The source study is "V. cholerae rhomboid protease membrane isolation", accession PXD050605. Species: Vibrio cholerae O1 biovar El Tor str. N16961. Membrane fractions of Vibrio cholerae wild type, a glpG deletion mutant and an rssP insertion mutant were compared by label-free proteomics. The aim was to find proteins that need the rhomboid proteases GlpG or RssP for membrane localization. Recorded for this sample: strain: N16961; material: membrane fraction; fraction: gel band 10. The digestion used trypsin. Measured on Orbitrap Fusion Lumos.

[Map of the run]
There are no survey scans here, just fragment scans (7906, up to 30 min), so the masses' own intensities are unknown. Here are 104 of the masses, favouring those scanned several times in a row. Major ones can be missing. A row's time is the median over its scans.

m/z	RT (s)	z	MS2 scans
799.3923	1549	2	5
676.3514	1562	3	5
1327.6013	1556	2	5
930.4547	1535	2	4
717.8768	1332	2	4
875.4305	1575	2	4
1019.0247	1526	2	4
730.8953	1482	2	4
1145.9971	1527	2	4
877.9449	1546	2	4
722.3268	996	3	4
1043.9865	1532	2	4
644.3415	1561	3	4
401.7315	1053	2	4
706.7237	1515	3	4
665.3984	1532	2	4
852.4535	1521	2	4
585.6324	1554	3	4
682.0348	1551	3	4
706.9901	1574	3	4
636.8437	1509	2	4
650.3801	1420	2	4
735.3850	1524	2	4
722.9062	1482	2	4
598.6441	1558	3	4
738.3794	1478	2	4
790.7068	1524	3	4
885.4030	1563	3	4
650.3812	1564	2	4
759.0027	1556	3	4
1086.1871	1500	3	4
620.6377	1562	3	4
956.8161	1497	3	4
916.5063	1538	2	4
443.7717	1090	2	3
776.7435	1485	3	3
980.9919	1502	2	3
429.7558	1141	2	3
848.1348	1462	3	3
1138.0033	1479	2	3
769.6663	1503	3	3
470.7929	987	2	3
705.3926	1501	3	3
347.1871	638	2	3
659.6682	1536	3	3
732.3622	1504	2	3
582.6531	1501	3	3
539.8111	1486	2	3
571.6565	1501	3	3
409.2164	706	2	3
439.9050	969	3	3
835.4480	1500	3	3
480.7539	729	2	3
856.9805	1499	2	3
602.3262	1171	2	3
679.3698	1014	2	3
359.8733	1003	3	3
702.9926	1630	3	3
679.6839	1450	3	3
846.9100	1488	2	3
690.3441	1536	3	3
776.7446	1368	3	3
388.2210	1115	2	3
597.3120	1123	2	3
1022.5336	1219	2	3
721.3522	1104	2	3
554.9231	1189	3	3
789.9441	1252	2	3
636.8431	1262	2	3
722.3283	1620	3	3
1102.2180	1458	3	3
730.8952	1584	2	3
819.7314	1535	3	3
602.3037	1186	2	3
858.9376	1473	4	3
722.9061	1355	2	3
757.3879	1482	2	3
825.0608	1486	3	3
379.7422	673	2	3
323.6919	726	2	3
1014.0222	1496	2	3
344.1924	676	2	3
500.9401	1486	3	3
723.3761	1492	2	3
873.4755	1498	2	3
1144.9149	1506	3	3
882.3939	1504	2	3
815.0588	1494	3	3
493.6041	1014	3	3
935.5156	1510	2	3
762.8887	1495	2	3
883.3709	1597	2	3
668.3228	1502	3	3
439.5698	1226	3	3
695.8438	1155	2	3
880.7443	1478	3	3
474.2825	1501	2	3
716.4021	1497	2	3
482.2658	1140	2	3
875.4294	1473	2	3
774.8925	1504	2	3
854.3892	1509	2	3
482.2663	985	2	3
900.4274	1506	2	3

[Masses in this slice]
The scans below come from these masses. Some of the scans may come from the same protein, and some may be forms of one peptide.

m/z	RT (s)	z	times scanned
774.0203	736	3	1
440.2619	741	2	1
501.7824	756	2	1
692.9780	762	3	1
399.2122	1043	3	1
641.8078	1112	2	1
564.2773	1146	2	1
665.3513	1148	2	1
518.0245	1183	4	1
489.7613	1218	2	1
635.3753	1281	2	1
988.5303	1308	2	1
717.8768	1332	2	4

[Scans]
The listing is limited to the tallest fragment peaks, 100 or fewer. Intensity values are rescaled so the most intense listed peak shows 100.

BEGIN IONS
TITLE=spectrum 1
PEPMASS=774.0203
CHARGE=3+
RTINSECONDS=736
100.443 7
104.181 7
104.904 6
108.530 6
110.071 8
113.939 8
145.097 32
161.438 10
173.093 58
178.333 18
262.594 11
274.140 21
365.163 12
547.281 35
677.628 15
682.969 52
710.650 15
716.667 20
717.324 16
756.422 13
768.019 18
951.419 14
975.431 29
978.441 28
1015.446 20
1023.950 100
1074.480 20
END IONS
Peak annotations:
547.28: y4
978.44: y8
975.43: y16(2+)
1023.95: y17(2+) +P
682.97: y17(3+)
1074.48: y18(2+) +T
173.09: b2 +TA
274.14: b3 +T
1015.45: y17-NH3(2+)
145.10: a2
768.02: parent-H2O(3+)
Possible sequences: {"TATPC(cam)ANRPNC(cam)VSTQDERDK": 0.90}
Protein: Uncharacterized protein (VC_2378, Q9KPI9)

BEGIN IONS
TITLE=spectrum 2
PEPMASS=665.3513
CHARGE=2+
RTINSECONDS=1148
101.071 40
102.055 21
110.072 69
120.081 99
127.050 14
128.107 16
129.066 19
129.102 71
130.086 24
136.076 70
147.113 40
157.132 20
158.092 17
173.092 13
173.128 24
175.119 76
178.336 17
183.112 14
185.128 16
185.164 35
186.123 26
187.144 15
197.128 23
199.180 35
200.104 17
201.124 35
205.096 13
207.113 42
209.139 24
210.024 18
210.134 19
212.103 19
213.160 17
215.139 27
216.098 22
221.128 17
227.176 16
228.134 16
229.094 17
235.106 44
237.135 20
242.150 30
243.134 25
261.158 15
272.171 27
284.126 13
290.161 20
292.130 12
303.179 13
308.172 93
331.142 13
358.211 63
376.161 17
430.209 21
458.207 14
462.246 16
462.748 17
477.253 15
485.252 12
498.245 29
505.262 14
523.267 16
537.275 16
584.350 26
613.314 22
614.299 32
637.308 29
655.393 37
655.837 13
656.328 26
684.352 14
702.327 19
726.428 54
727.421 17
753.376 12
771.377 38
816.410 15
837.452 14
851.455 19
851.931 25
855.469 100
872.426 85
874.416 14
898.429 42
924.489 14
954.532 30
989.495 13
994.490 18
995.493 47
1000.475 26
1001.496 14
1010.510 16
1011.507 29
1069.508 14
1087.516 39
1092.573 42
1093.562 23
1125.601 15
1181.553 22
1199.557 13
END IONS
Peak annotations:
175.12: y1 +R
272.17: y2 +P
584.35: y5 +AQL
655.39: y6 +A
726.43: y7 +A
855.47: y8 +E
954.53: y9 +V
1125.60: y11 +GN
205.10: b2 +FG
376.16: b4 +GN
158.09: y1-NH3
837.45: y8-H2O
458.21: b5-NH3
101.07: Imm-Q
102.06: Imm-E
120.08: Imm-F
Possible sequences: {"FGGNVEAAAQLPR": 0.99}
Protein: Trigger factor (tig, Q9KQS5)

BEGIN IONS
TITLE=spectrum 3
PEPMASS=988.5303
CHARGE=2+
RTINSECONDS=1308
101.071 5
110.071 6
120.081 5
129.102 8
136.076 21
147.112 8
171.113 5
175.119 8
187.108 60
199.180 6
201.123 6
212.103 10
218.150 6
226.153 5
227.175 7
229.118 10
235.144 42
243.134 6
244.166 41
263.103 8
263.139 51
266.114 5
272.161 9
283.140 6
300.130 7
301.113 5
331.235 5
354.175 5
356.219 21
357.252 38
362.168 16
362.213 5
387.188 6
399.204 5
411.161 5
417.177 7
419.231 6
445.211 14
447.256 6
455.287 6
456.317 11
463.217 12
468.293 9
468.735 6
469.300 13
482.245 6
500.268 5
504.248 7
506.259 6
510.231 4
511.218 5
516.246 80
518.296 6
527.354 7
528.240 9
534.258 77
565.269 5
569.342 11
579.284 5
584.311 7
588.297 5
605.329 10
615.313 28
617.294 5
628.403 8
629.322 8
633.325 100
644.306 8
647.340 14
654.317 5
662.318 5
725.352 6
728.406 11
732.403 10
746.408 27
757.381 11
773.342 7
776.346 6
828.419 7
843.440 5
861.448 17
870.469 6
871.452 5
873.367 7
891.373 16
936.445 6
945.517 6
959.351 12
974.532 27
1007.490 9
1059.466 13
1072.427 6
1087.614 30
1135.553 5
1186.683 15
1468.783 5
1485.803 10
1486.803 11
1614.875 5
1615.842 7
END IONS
Peak annotations:
147.11: y1 +K
218.15: y2 +A
331.24: y3 +L
468.29: y4 +H
569.34: y5 +T
732.40: y6 +Y
861.45: y7 +E
974.53: y8 +I
1087.61: y9 +I
1186.68: y10 +V
1485.80: y13 +GNQ
263.14: b2 +VY
662.32: b6
129.10: y1-H2O
201.12: y2-NH3
843.44: y7-H2O
1468.78: y13-NH3
644.31: b6-H2O
773.34: b7-NH3
871.45: b15-NH3(2+)
235.14: a2
300.13: int(GNQ)
301.11: int(EGN)
356.22: int(IIE)
455.29: int(VIIE)
101.07: Imm-Q
110.07: Imm-H
136.08: Imm-Y
1486.80: y13+i
Possible sequences: {"VYVEGNQVIIEYTHLAK": 0.99}
Protein: HTH cro/C1-type domain-containing protein (VC_A0271, Q9KMP9)

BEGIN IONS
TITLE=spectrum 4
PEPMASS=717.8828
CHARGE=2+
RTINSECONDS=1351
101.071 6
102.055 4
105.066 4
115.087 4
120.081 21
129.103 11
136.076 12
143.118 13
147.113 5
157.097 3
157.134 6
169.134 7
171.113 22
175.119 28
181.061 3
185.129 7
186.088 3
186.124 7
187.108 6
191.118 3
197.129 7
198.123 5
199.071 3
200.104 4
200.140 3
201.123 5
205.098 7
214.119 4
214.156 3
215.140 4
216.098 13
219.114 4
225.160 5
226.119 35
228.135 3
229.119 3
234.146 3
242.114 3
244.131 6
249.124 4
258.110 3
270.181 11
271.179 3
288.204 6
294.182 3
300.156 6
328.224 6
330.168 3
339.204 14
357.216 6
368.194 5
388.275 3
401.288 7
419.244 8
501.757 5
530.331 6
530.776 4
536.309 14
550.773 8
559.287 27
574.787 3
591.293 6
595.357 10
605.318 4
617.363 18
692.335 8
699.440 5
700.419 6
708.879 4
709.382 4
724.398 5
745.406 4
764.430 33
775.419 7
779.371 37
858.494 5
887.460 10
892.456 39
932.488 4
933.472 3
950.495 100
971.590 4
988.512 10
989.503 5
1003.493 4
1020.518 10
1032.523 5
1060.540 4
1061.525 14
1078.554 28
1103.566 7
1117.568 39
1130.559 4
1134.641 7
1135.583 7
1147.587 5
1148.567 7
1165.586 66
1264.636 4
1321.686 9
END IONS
Peak annotations:
175.12: y1 +R
288.20: y2 +L
401.29: y3 +L
530.33: y4 +E
617.36: y5 +S
764.43: y6 +F
950.50: y8 +GE
1078.55: y9 +Q
1165.59: y10 +S
1321.69: y12 +GV
171.11: b2 +LG
270.18: b3 +V
357.22: b4 +S
271.18: y2-NH3
932.49: y8-H2O
933.47: y8-NH3
1060.54: y9-H2O
1061.53: y9-NH3
530.78: y9-H2O(2+)
1148.57: y10-NH3
574.79: y10-NH3(2+)
339.20: b4-H2O
143.12: a2
708.88: parent-H2O(2+)
129.10: int(GV-CO)
157.10: int(GV)
186.09: int(QG)
187.11: int(VS)
216.10: int(SQ)
226.12: int(GVS-H2O)
244.13: int(GVS)
330.17: int(SEL)
101.07: Imm-Q
102.06: Imm-E
120.08: Imm-F
709.38: parent-H2O(2+)+i
Possible sequences: {"LGVSQGEFSELLR": 0.99}
Protein: HTH cro/C1-type domain-containing protein (VC_A0271, Q9KMP9)
Apparently also in the isolation window: LAFAEQGIEELSK, charge 2, m/z 717.87; its peaks: y1 147.11, b2 185.13, y2 234.15, y5 605.32, y7 775.42, y9 1032.52, y10 1103.57

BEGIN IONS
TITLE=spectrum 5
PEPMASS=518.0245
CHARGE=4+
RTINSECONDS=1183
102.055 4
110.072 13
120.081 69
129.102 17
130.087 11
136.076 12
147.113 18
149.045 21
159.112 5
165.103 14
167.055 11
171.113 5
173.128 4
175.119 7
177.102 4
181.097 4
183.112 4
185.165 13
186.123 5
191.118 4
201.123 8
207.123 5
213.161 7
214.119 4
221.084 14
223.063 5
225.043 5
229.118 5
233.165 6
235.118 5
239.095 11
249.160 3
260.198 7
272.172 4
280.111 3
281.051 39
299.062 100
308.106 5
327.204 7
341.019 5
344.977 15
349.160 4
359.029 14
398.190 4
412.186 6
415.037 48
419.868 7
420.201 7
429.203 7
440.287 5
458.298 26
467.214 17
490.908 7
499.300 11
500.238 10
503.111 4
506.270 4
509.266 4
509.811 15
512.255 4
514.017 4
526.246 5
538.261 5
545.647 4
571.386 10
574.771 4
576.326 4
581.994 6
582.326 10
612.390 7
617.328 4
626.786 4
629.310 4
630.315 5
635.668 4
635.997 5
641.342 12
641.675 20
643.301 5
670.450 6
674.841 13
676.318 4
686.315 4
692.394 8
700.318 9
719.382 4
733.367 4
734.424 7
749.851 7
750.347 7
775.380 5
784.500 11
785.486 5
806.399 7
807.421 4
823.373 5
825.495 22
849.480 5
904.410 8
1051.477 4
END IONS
Peak annotations:
147.11: y1 +K
260.20: y2 +L
458.30: y4 +PT
571.39: y5 +L
670.45: y6 +V
784.50: y7 +N
509.81: y9(2+) +PH
692.39: y12(2+) +HVE
641.34: y16(3+)
308.11: b2 +FC(cam)
686.32: b5 +QHL
823.37: b6 +H
412.19: b6(2+)
1051.48: b8 +VE
526.25: b8(2+)
574.77: b9(2+) +P
643.30: b10(2+) +H
429.20: b10(3+)
700.32: b11(2+) +N
467.21: b11(3+)
749.85: b12(2+) +V
500.24: b12(3+)
806.40: b13(2+) +L
129.10: y1-H2O
130.09: y1-NH3
440.29: y4-H2O
904.41: b7-H2O
280.11: a2
327.20: int(NVL)
102.06: Imm-E
110.07: Imm-H
120.08: Imm-F
641.68: y16(3+)+i
750.35: b12(2+)+i
Possible sequences: {"FC(cam)QHLHVEPHNVLPTLK": 0.99}
Protein: HTH cro/C1-type domain-containing protein (VC_A0271, Q9KMP9)

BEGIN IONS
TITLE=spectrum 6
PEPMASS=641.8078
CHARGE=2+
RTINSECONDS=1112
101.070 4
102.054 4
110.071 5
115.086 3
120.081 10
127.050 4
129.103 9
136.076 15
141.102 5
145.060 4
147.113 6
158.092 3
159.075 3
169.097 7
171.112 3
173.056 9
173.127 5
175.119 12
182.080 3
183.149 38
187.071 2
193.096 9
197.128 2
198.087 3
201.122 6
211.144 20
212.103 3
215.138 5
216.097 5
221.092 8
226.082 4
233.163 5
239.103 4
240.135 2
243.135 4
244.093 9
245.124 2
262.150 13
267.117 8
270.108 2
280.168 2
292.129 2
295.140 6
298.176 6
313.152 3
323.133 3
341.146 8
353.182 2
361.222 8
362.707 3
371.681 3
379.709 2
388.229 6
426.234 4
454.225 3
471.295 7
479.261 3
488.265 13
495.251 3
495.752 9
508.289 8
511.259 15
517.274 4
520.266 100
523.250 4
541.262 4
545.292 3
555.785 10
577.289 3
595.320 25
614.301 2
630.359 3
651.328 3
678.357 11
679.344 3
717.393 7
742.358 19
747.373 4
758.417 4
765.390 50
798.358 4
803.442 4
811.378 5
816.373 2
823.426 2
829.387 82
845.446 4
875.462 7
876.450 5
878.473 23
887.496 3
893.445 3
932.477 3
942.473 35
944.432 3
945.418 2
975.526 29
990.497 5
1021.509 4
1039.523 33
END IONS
Peak annotations:
175.12: y1 +R
262.15: y2 +S
361.22: y3 +V
508.29: y4 +F
595.32: y5 +S
742.36: y6 +M(ox)
371.68: y6(2+)
829.39: y7 +S
942.47: y8 +L
1039.52: y9 +P
520.27: y9(2+)
555.79: y10(2+) +A
173.06: b2 +GD
244.09: b3 +A
341.15: b4 +P
454.23: b5 +L
541.26: b6 +S
158.09: y1-NH3
245.12: y2-NH3
678.36: y6-CH4SO
765.39: y7-CH4SO
811.38: y7-H2O
878.47: y8-CH4SO
975.53: y9-CH4SO
1021.51: y9-H2O
488.27: y9-CH4SO(2+)
511.26: y9-H2O(2+)
226.08: b3-H2O
323.13: b4-H2O
523.25: b6-H2O
145.06: a2
216.10: a3
313.15: a4
426.23: a5
141.10: int(AP-CO)
159.08: int(DA-CO)
169.10: int(AP)
173.13: int(LS-CO)
183.15: int(PL-CO)
187.07: int(DA)
201.12: int(LS)
211.14: int(PL)
280.17: int(PLS-H2O)
298.18: int(PLS)
120.08: Imm-F
Possible sequences: {"GDAPLSM(ox)SFVSR": 0.99}
Protein: HTH cro/C1-type domain-containing protein (VC_A0271, Q9KMP9)

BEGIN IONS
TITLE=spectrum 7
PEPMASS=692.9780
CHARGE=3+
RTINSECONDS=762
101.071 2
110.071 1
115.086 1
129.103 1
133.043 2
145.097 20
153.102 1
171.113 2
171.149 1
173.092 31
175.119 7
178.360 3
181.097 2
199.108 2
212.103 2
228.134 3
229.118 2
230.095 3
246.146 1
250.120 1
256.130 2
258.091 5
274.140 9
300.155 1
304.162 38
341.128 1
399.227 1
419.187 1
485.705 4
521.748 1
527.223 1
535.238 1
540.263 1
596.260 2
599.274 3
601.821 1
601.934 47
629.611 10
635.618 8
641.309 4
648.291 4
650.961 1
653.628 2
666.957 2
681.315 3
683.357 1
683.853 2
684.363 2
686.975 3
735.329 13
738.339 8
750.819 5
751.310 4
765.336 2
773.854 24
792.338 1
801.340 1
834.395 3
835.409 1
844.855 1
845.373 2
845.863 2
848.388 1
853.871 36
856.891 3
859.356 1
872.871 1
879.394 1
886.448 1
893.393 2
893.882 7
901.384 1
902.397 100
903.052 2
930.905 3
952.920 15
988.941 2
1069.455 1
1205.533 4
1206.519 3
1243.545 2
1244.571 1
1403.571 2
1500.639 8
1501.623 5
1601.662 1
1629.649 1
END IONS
Against scan 1, the neutral mass is about 243.13 Da lighter. The peaks in common include scan 1's b2 and b3. Moved by the same mass, divided by the ion's charge: scan 1's y4 to 304.16 (y2 here), y8 to 735.33 (y6 here), y16(2+) to 853.87 (y14(2+) here), y17(2+) to 902.40 (y15(2+) here), y17(3+) to 601.93 (y15(3+) here).
Peak annotations:
175.12: y1 +R
304.16: y2 +E
419.19: y3 +D
648.29: y5 +TQ
735.33: y6 +S
834.40: y7 +V
1205.53: y10 +PNC(cam)
681.32: y11(2+) +R
738.34: y12(2+) +N
773.85: y13(2+) +A
853.87: y14(2+) +C(cam)
902.40: y15(2+) +P
601.93: y15(3+)
952.92: y16(2+) +T
635.62: y16(3+)
173.09: b2 +TA
274.14: b3 +T
765.34: y13-NH3(2+)
893.39: y15-H2O(2+)
893.88: y15-NH3(2+)
256.13: b3-H2O
145.10: a2
246.15: a3
686.98: parent-H2O(3+)
171.11: int(TP-CO)
181.10: int(TP-H2O)
199.11: int(TP)
212.10: int(PN)
230.10: int(PC(cam)-CO)
258.09: int(PC(cam))
599.27: int(PC(cam)ANR)
101.07: Imm-Q
133.04: Imm-C(cam)
Possible sequences: {"TATPC(cam)ANRPNC(cam)VSTQDER": 0.99}
Protein: Uncharacterized protein (VC_2378, Q9KPI9)

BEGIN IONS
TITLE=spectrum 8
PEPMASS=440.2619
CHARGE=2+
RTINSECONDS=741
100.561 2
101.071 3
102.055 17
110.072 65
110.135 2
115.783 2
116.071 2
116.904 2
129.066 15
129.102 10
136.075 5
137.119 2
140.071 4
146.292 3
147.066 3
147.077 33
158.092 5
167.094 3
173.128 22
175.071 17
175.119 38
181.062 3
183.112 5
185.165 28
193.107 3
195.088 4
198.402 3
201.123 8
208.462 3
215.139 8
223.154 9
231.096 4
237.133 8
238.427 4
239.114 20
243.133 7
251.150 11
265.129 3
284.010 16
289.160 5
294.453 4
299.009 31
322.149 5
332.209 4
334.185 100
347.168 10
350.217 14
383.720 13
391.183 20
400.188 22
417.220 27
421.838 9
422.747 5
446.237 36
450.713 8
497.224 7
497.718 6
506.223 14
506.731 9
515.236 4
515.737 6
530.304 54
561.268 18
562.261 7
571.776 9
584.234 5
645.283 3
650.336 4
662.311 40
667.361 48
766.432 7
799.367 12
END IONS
Peak annotations:
175.12: y1 +R
289.16: y2 +N
417.22: y3 +Q
530.30: y4 +L
667.36: y5 +H
334.19: y5(2+)
766.43: y6 +V
383.72: y6(2+)
350.22: b3 +LVH
158.09: y1-NH3
650.34: y5-NH3
332.21: b3-H2O
185.17: a2
223.15: int(HL-CO)
237.13: int(VH)
251.15: int(HL)
101.07: Imm-Q
110.07: Imm-H
Possible sequences: {"LVHLQNR": 0.99}
Protein: HTH cro/C1-type domain-containing protein (VC_A0271, Q9KMP9)
Apparently also in the isolation window: SSIETHTDVGDR, charge 3, m/z 439.54; its peaks: b2 175.07, y3 347.17, y4 446.24, y6 662.31, y7 799.37

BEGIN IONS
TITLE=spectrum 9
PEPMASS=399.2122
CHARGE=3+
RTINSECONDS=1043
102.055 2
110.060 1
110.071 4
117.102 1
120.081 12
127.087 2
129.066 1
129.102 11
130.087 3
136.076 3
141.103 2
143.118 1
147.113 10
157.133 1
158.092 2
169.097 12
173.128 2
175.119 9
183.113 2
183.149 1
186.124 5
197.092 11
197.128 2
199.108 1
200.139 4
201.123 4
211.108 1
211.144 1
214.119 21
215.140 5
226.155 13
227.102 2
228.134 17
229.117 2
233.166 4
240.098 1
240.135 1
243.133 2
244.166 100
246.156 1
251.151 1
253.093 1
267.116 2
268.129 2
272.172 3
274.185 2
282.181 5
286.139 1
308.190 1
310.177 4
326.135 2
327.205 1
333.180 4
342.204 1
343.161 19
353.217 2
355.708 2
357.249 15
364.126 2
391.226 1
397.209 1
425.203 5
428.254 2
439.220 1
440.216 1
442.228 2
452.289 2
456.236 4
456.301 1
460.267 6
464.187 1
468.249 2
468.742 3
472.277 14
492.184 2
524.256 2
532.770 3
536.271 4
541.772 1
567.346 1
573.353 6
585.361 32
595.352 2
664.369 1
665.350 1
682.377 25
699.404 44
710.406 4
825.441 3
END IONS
Peak annotations:
175.12: y1 +R
274.19: y2 +V
460.27: y3 +W
573.35: y4 +L
710.41: y5 +H
355.71: y5(2+)
825.44: y6 +D
541.77: y8(2+) +EQ
243.13: b2 +IE
158.09: y1-NH3
468.25: y7-H2O(2+)
468.74: y7-NH3(2+)
532.77: y8-H2O(2+)
215.14: a2
102.06: Imm-E
110.07: Imm-H
Possible sequences: {"IEQDHLWVR": 0.90}
Protein: Uncharacterized protein (VC_2378, Q9KPI9)
Apparently also in the isolation window: VNLDIPK, charge 2, m/z 399.74; its peaks: y1 147.11, b2 214.12, y2 244.17, b3 327.21, y3 357.25, b4 442.23, y4 472.28, y5 585.36, y6 699.40

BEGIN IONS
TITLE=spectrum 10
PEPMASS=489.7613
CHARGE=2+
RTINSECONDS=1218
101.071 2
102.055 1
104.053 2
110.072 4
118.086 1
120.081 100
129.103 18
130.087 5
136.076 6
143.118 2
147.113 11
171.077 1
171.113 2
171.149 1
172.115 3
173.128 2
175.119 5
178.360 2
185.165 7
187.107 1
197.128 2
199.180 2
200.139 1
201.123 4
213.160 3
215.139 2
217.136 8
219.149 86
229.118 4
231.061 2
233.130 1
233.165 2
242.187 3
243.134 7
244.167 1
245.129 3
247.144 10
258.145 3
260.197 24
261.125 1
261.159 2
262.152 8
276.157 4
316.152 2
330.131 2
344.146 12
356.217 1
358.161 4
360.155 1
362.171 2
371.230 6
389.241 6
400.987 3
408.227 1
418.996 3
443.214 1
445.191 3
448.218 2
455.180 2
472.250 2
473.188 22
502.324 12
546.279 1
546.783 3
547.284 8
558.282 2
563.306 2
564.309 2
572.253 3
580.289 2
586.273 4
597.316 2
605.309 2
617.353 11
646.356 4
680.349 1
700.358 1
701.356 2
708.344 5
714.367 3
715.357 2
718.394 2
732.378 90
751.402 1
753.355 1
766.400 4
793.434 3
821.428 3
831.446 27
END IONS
Peak annotations:
147.11: y1 +K
260.20: y2 +L
389.24: y3 +E
502.32: y4 +L
617.35: y5 +D
732.38: y6 +D
831.45: y7 +V
247.14: b2 +FV
362.17: b3 +D
129.10: y1-H2O
130.09: y1-NH3
242.19: y2-H2O
371.23: y3-H2O
714.37: y6-H2O
715.36: y6-NH3
219.15: a2
201.12: int(DL-CO)
215.14: int(LE-CO)
229.12: int(DL)
231.06: int(DD)
243.13: int(LE)
330.13: int(VDD)
344.15: int(DDL)
356.22: int(LEL)
358.16: int(DLE)
443.21: int(VDDL)
473.19: int(DDLE)
102.06: Imm-E
120.08: Imm-F
Possible sequences: {"FVDDLELK": 0.99}
Protein: Uncharacterized protein (VC_2378, Q9KPI9)

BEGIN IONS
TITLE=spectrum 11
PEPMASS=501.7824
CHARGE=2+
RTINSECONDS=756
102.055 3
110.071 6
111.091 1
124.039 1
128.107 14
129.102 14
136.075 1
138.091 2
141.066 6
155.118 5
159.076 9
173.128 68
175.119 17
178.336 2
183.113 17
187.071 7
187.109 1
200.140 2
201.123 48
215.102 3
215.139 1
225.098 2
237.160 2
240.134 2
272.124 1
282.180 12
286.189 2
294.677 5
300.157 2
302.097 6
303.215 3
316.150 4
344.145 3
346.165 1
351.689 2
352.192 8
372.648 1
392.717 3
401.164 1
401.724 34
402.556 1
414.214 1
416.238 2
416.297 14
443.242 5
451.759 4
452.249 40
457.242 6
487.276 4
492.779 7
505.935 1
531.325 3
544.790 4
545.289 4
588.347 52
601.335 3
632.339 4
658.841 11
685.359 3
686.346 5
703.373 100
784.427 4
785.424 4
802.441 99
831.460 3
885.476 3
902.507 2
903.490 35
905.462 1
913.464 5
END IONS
Peak annotations:
175.12: y1 +R
303.22: y2 +K
416.30: y3 +I
531.33: y4 +D
588.35: y5 +G
294.68: y5(2+)
703.37: y6 +D
352.19: y6(2+)
802.44: y7 +V
401.72: y7(2+)
903.49: y8 +T
452.25: y8(2+)
201.12: b2 +VT
286.19: y2-NH3
685.36: y6-H2O
686.35: y6-NH3
784.43: y7-H2O
392.72: y7-H2O(2+)
885.48: y8-H2O
443.24: y8-H2O(2+)
183.11: b2-H2O
282.18: b3-H2O
173.13: a2
492.78: parent-H2O(2+)
187.11: int(VD-CO)
215.10: int(VD)
272.12: int(VDG)
316.15: int(TVD)
401.16: int(DGDI)
785.42: y7-H2O+i
Possible sequences: {"VTVDGDIKR": 0.99}
Protein: HTH cro/C1-type domain-containing protein (VC_A0271, Q9KMP9)

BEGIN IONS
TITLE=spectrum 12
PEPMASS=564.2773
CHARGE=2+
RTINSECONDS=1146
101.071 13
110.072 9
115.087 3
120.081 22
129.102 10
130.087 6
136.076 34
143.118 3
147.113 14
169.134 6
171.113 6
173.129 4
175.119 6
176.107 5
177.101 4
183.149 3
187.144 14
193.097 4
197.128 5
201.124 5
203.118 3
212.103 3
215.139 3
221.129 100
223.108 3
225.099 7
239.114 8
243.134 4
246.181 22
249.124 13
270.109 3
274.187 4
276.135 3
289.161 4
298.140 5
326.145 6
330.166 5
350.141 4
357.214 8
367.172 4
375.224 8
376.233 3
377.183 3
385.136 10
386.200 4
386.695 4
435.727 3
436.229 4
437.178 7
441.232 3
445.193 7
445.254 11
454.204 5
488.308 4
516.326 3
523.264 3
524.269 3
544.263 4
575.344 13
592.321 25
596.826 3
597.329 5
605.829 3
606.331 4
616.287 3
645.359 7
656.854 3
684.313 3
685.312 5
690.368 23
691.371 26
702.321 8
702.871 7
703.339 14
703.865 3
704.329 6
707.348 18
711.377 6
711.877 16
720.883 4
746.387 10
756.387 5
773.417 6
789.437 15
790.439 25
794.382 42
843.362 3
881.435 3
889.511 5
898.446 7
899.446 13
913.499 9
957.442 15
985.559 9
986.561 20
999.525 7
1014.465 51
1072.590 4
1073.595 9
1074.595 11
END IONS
Peak annotations:
175.12: y1 +R
289.16: y2 +N
445.25: y4 +GV
592.32: y5 +F
707.35: y6 +D
794.38: y7 +S
957.44: y8 +Y
1014.47: y9 +G
171.11: b2 +IG
143.12: a2
120.08: Imm-F
136.08: Imm-Y
Possible sequences: {"IGYSDFGVNR": 0.99}
Protein: Uncharacterized protein (VC_2378, Q9KPI9)
Apparently also in the isolation window: TFQTHSPVVDSIEVK, charge 3, m/z 562.96; its peaks: y1 147.11, y2 246.18, b2 249.12, y3 375.22, b3 377.18, y4 488.31, y5 575.34, y6 690.37, b6 702.32, y7 789.44, b8 898.45, y9 985.56, y10 1072.59

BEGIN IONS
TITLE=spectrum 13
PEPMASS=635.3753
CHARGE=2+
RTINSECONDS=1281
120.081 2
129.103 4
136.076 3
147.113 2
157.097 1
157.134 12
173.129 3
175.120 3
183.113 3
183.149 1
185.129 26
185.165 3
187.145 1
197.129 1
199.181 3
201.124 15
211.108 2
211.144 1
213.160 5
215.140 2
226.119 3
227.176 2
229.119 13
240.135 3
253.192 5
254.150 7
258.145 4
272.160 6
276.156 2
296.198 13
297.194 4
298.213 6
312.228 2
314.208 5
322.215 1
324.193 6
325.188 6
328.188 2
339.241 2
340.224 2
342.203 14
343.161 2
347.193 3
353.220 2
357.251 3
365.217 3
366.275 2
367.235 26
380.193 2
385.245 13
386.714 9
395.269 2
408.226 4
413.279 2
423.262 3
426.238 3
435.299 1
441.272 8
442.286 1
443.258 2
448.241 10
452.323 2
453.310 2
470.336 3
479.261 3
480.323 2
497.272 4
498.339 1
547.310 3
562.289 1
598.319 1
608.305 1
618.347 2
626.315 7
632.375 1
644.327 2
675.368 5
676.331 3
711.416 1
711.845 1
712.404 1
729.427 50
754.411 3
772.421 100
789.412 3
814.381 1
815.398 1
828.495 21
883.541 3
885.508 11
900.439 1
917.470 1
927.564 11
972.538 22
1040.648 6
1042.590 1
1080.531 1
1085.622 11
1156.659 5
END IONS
Peak annotations:
147.11: y1 +K
276.16: y2 +E
347.19: y3 +A
448.24: y4 +T
547.31: y5 +V
618.35: y6 +A
675.37: y7 +G
772.42: y8 +P
386.71: y8(2+)
885.51: y9 +L
443.26: y9(2+)
972.54: y10 +S
1085.62: y11 +L
1156.66: y12 +A
185.13: b2 +IA
298.21: b3 +L
385.25: b4 +S
129.10: y1-H2O
258.15: y2-H2O
754.41: y8-H2O
367.24: b4-H2O
480.32: b5-H2O
157.13: a2
357.25: a4
173.13: int(LS-CO)
183.11: int(LS-H2O)
183.15: int(LP-CO)
201.12: int(LS)
211.14: int(LP)
226.12: int(PGA)
254.15: int(ALS-H2O)
272.16: int(ALS)
296.20: int(LSL-H2O)
314.21: int(LSL)
325.19: int(PGAV)
426.24: int(PGAVT)
497.27: int(PGAVTA)
Possible sequences: {"IALSLPGAVTAEK": 0.99}
Protein: Uncharacterized protein (VC_2378, Q9KPI9)
Apparently also in the isolation window: GVTLLPSSAYQLNSEAQK, charge 3, m/z 636.00; its peaks: b2 157.10, y6 676.33, y7 789.41, y8 917.47, y9 1080.53

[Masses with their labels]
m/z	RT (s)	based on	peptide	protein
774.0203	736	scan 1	TATPC(cam)ANRPNC(cam)VSTQDERDK	Uncharacterized protein (Q9KPI9)
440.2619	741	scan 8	LVHLQNR	HTH cro/C1-type domain-containing protein (Q9KMP9)
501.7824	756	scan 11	VTVDGDIKR	HTH cro/C1-type domain-containing protein (Q9KMP9)
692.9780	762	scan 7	TATPC(cam)ANRPNC(cam)VSTQDER	Uncharacterized protein (Q9KPI9)
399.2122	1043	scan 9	IEQDHLWVR	Uncharacterized protein (Q9KPI9)
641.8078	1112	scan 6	GDAPLSM(ox)SFVSR	HTH cro/C1-type domain-containing protein (Q9KMP9)
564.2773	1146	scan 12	IGYSDFGVNR	Uncharacterized protein (Q9KPI9)
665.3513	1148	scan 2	FGGNVEAAAQLPR	tig
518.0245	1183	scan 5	FC(cam)QHLHVEPHNVLPTLK	HTH cro/C1-type domain-containing protein (Q9KMP9)
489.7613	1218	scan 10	FVDDLELK	Uncharacterized protein (Q9KPI9)
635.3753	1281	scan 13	IALSLPGAVTAEK	Uncharacterized protein (Q9KPI9)
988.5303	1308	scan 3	VYVEGNQVIIEYTHLAK	HTH cro/C1-type domain-containing protein (Q9KMP9)
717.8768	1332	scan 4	LGVSQGEFSELLR	HTH cro/C1-type domain-containing protein (Q9KMP9)

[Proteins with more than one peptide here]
- Scans 1, 7, 9, 10, 12 and 13: 6 peptides of Uncharacterized protein (VC_2378, Q9KPI9). These scans cover residues 28-47, 67-79, 95-111 and 116-125 of its 144 residues.
- Scans 3, 4, 5, 6, 8 and 11: 6 peptides of HTH cro/C1-type domain-containing protein (VC_A0271, Q9KMP9). These scans cover residues 33-74 and 83-115 of its 115 residues.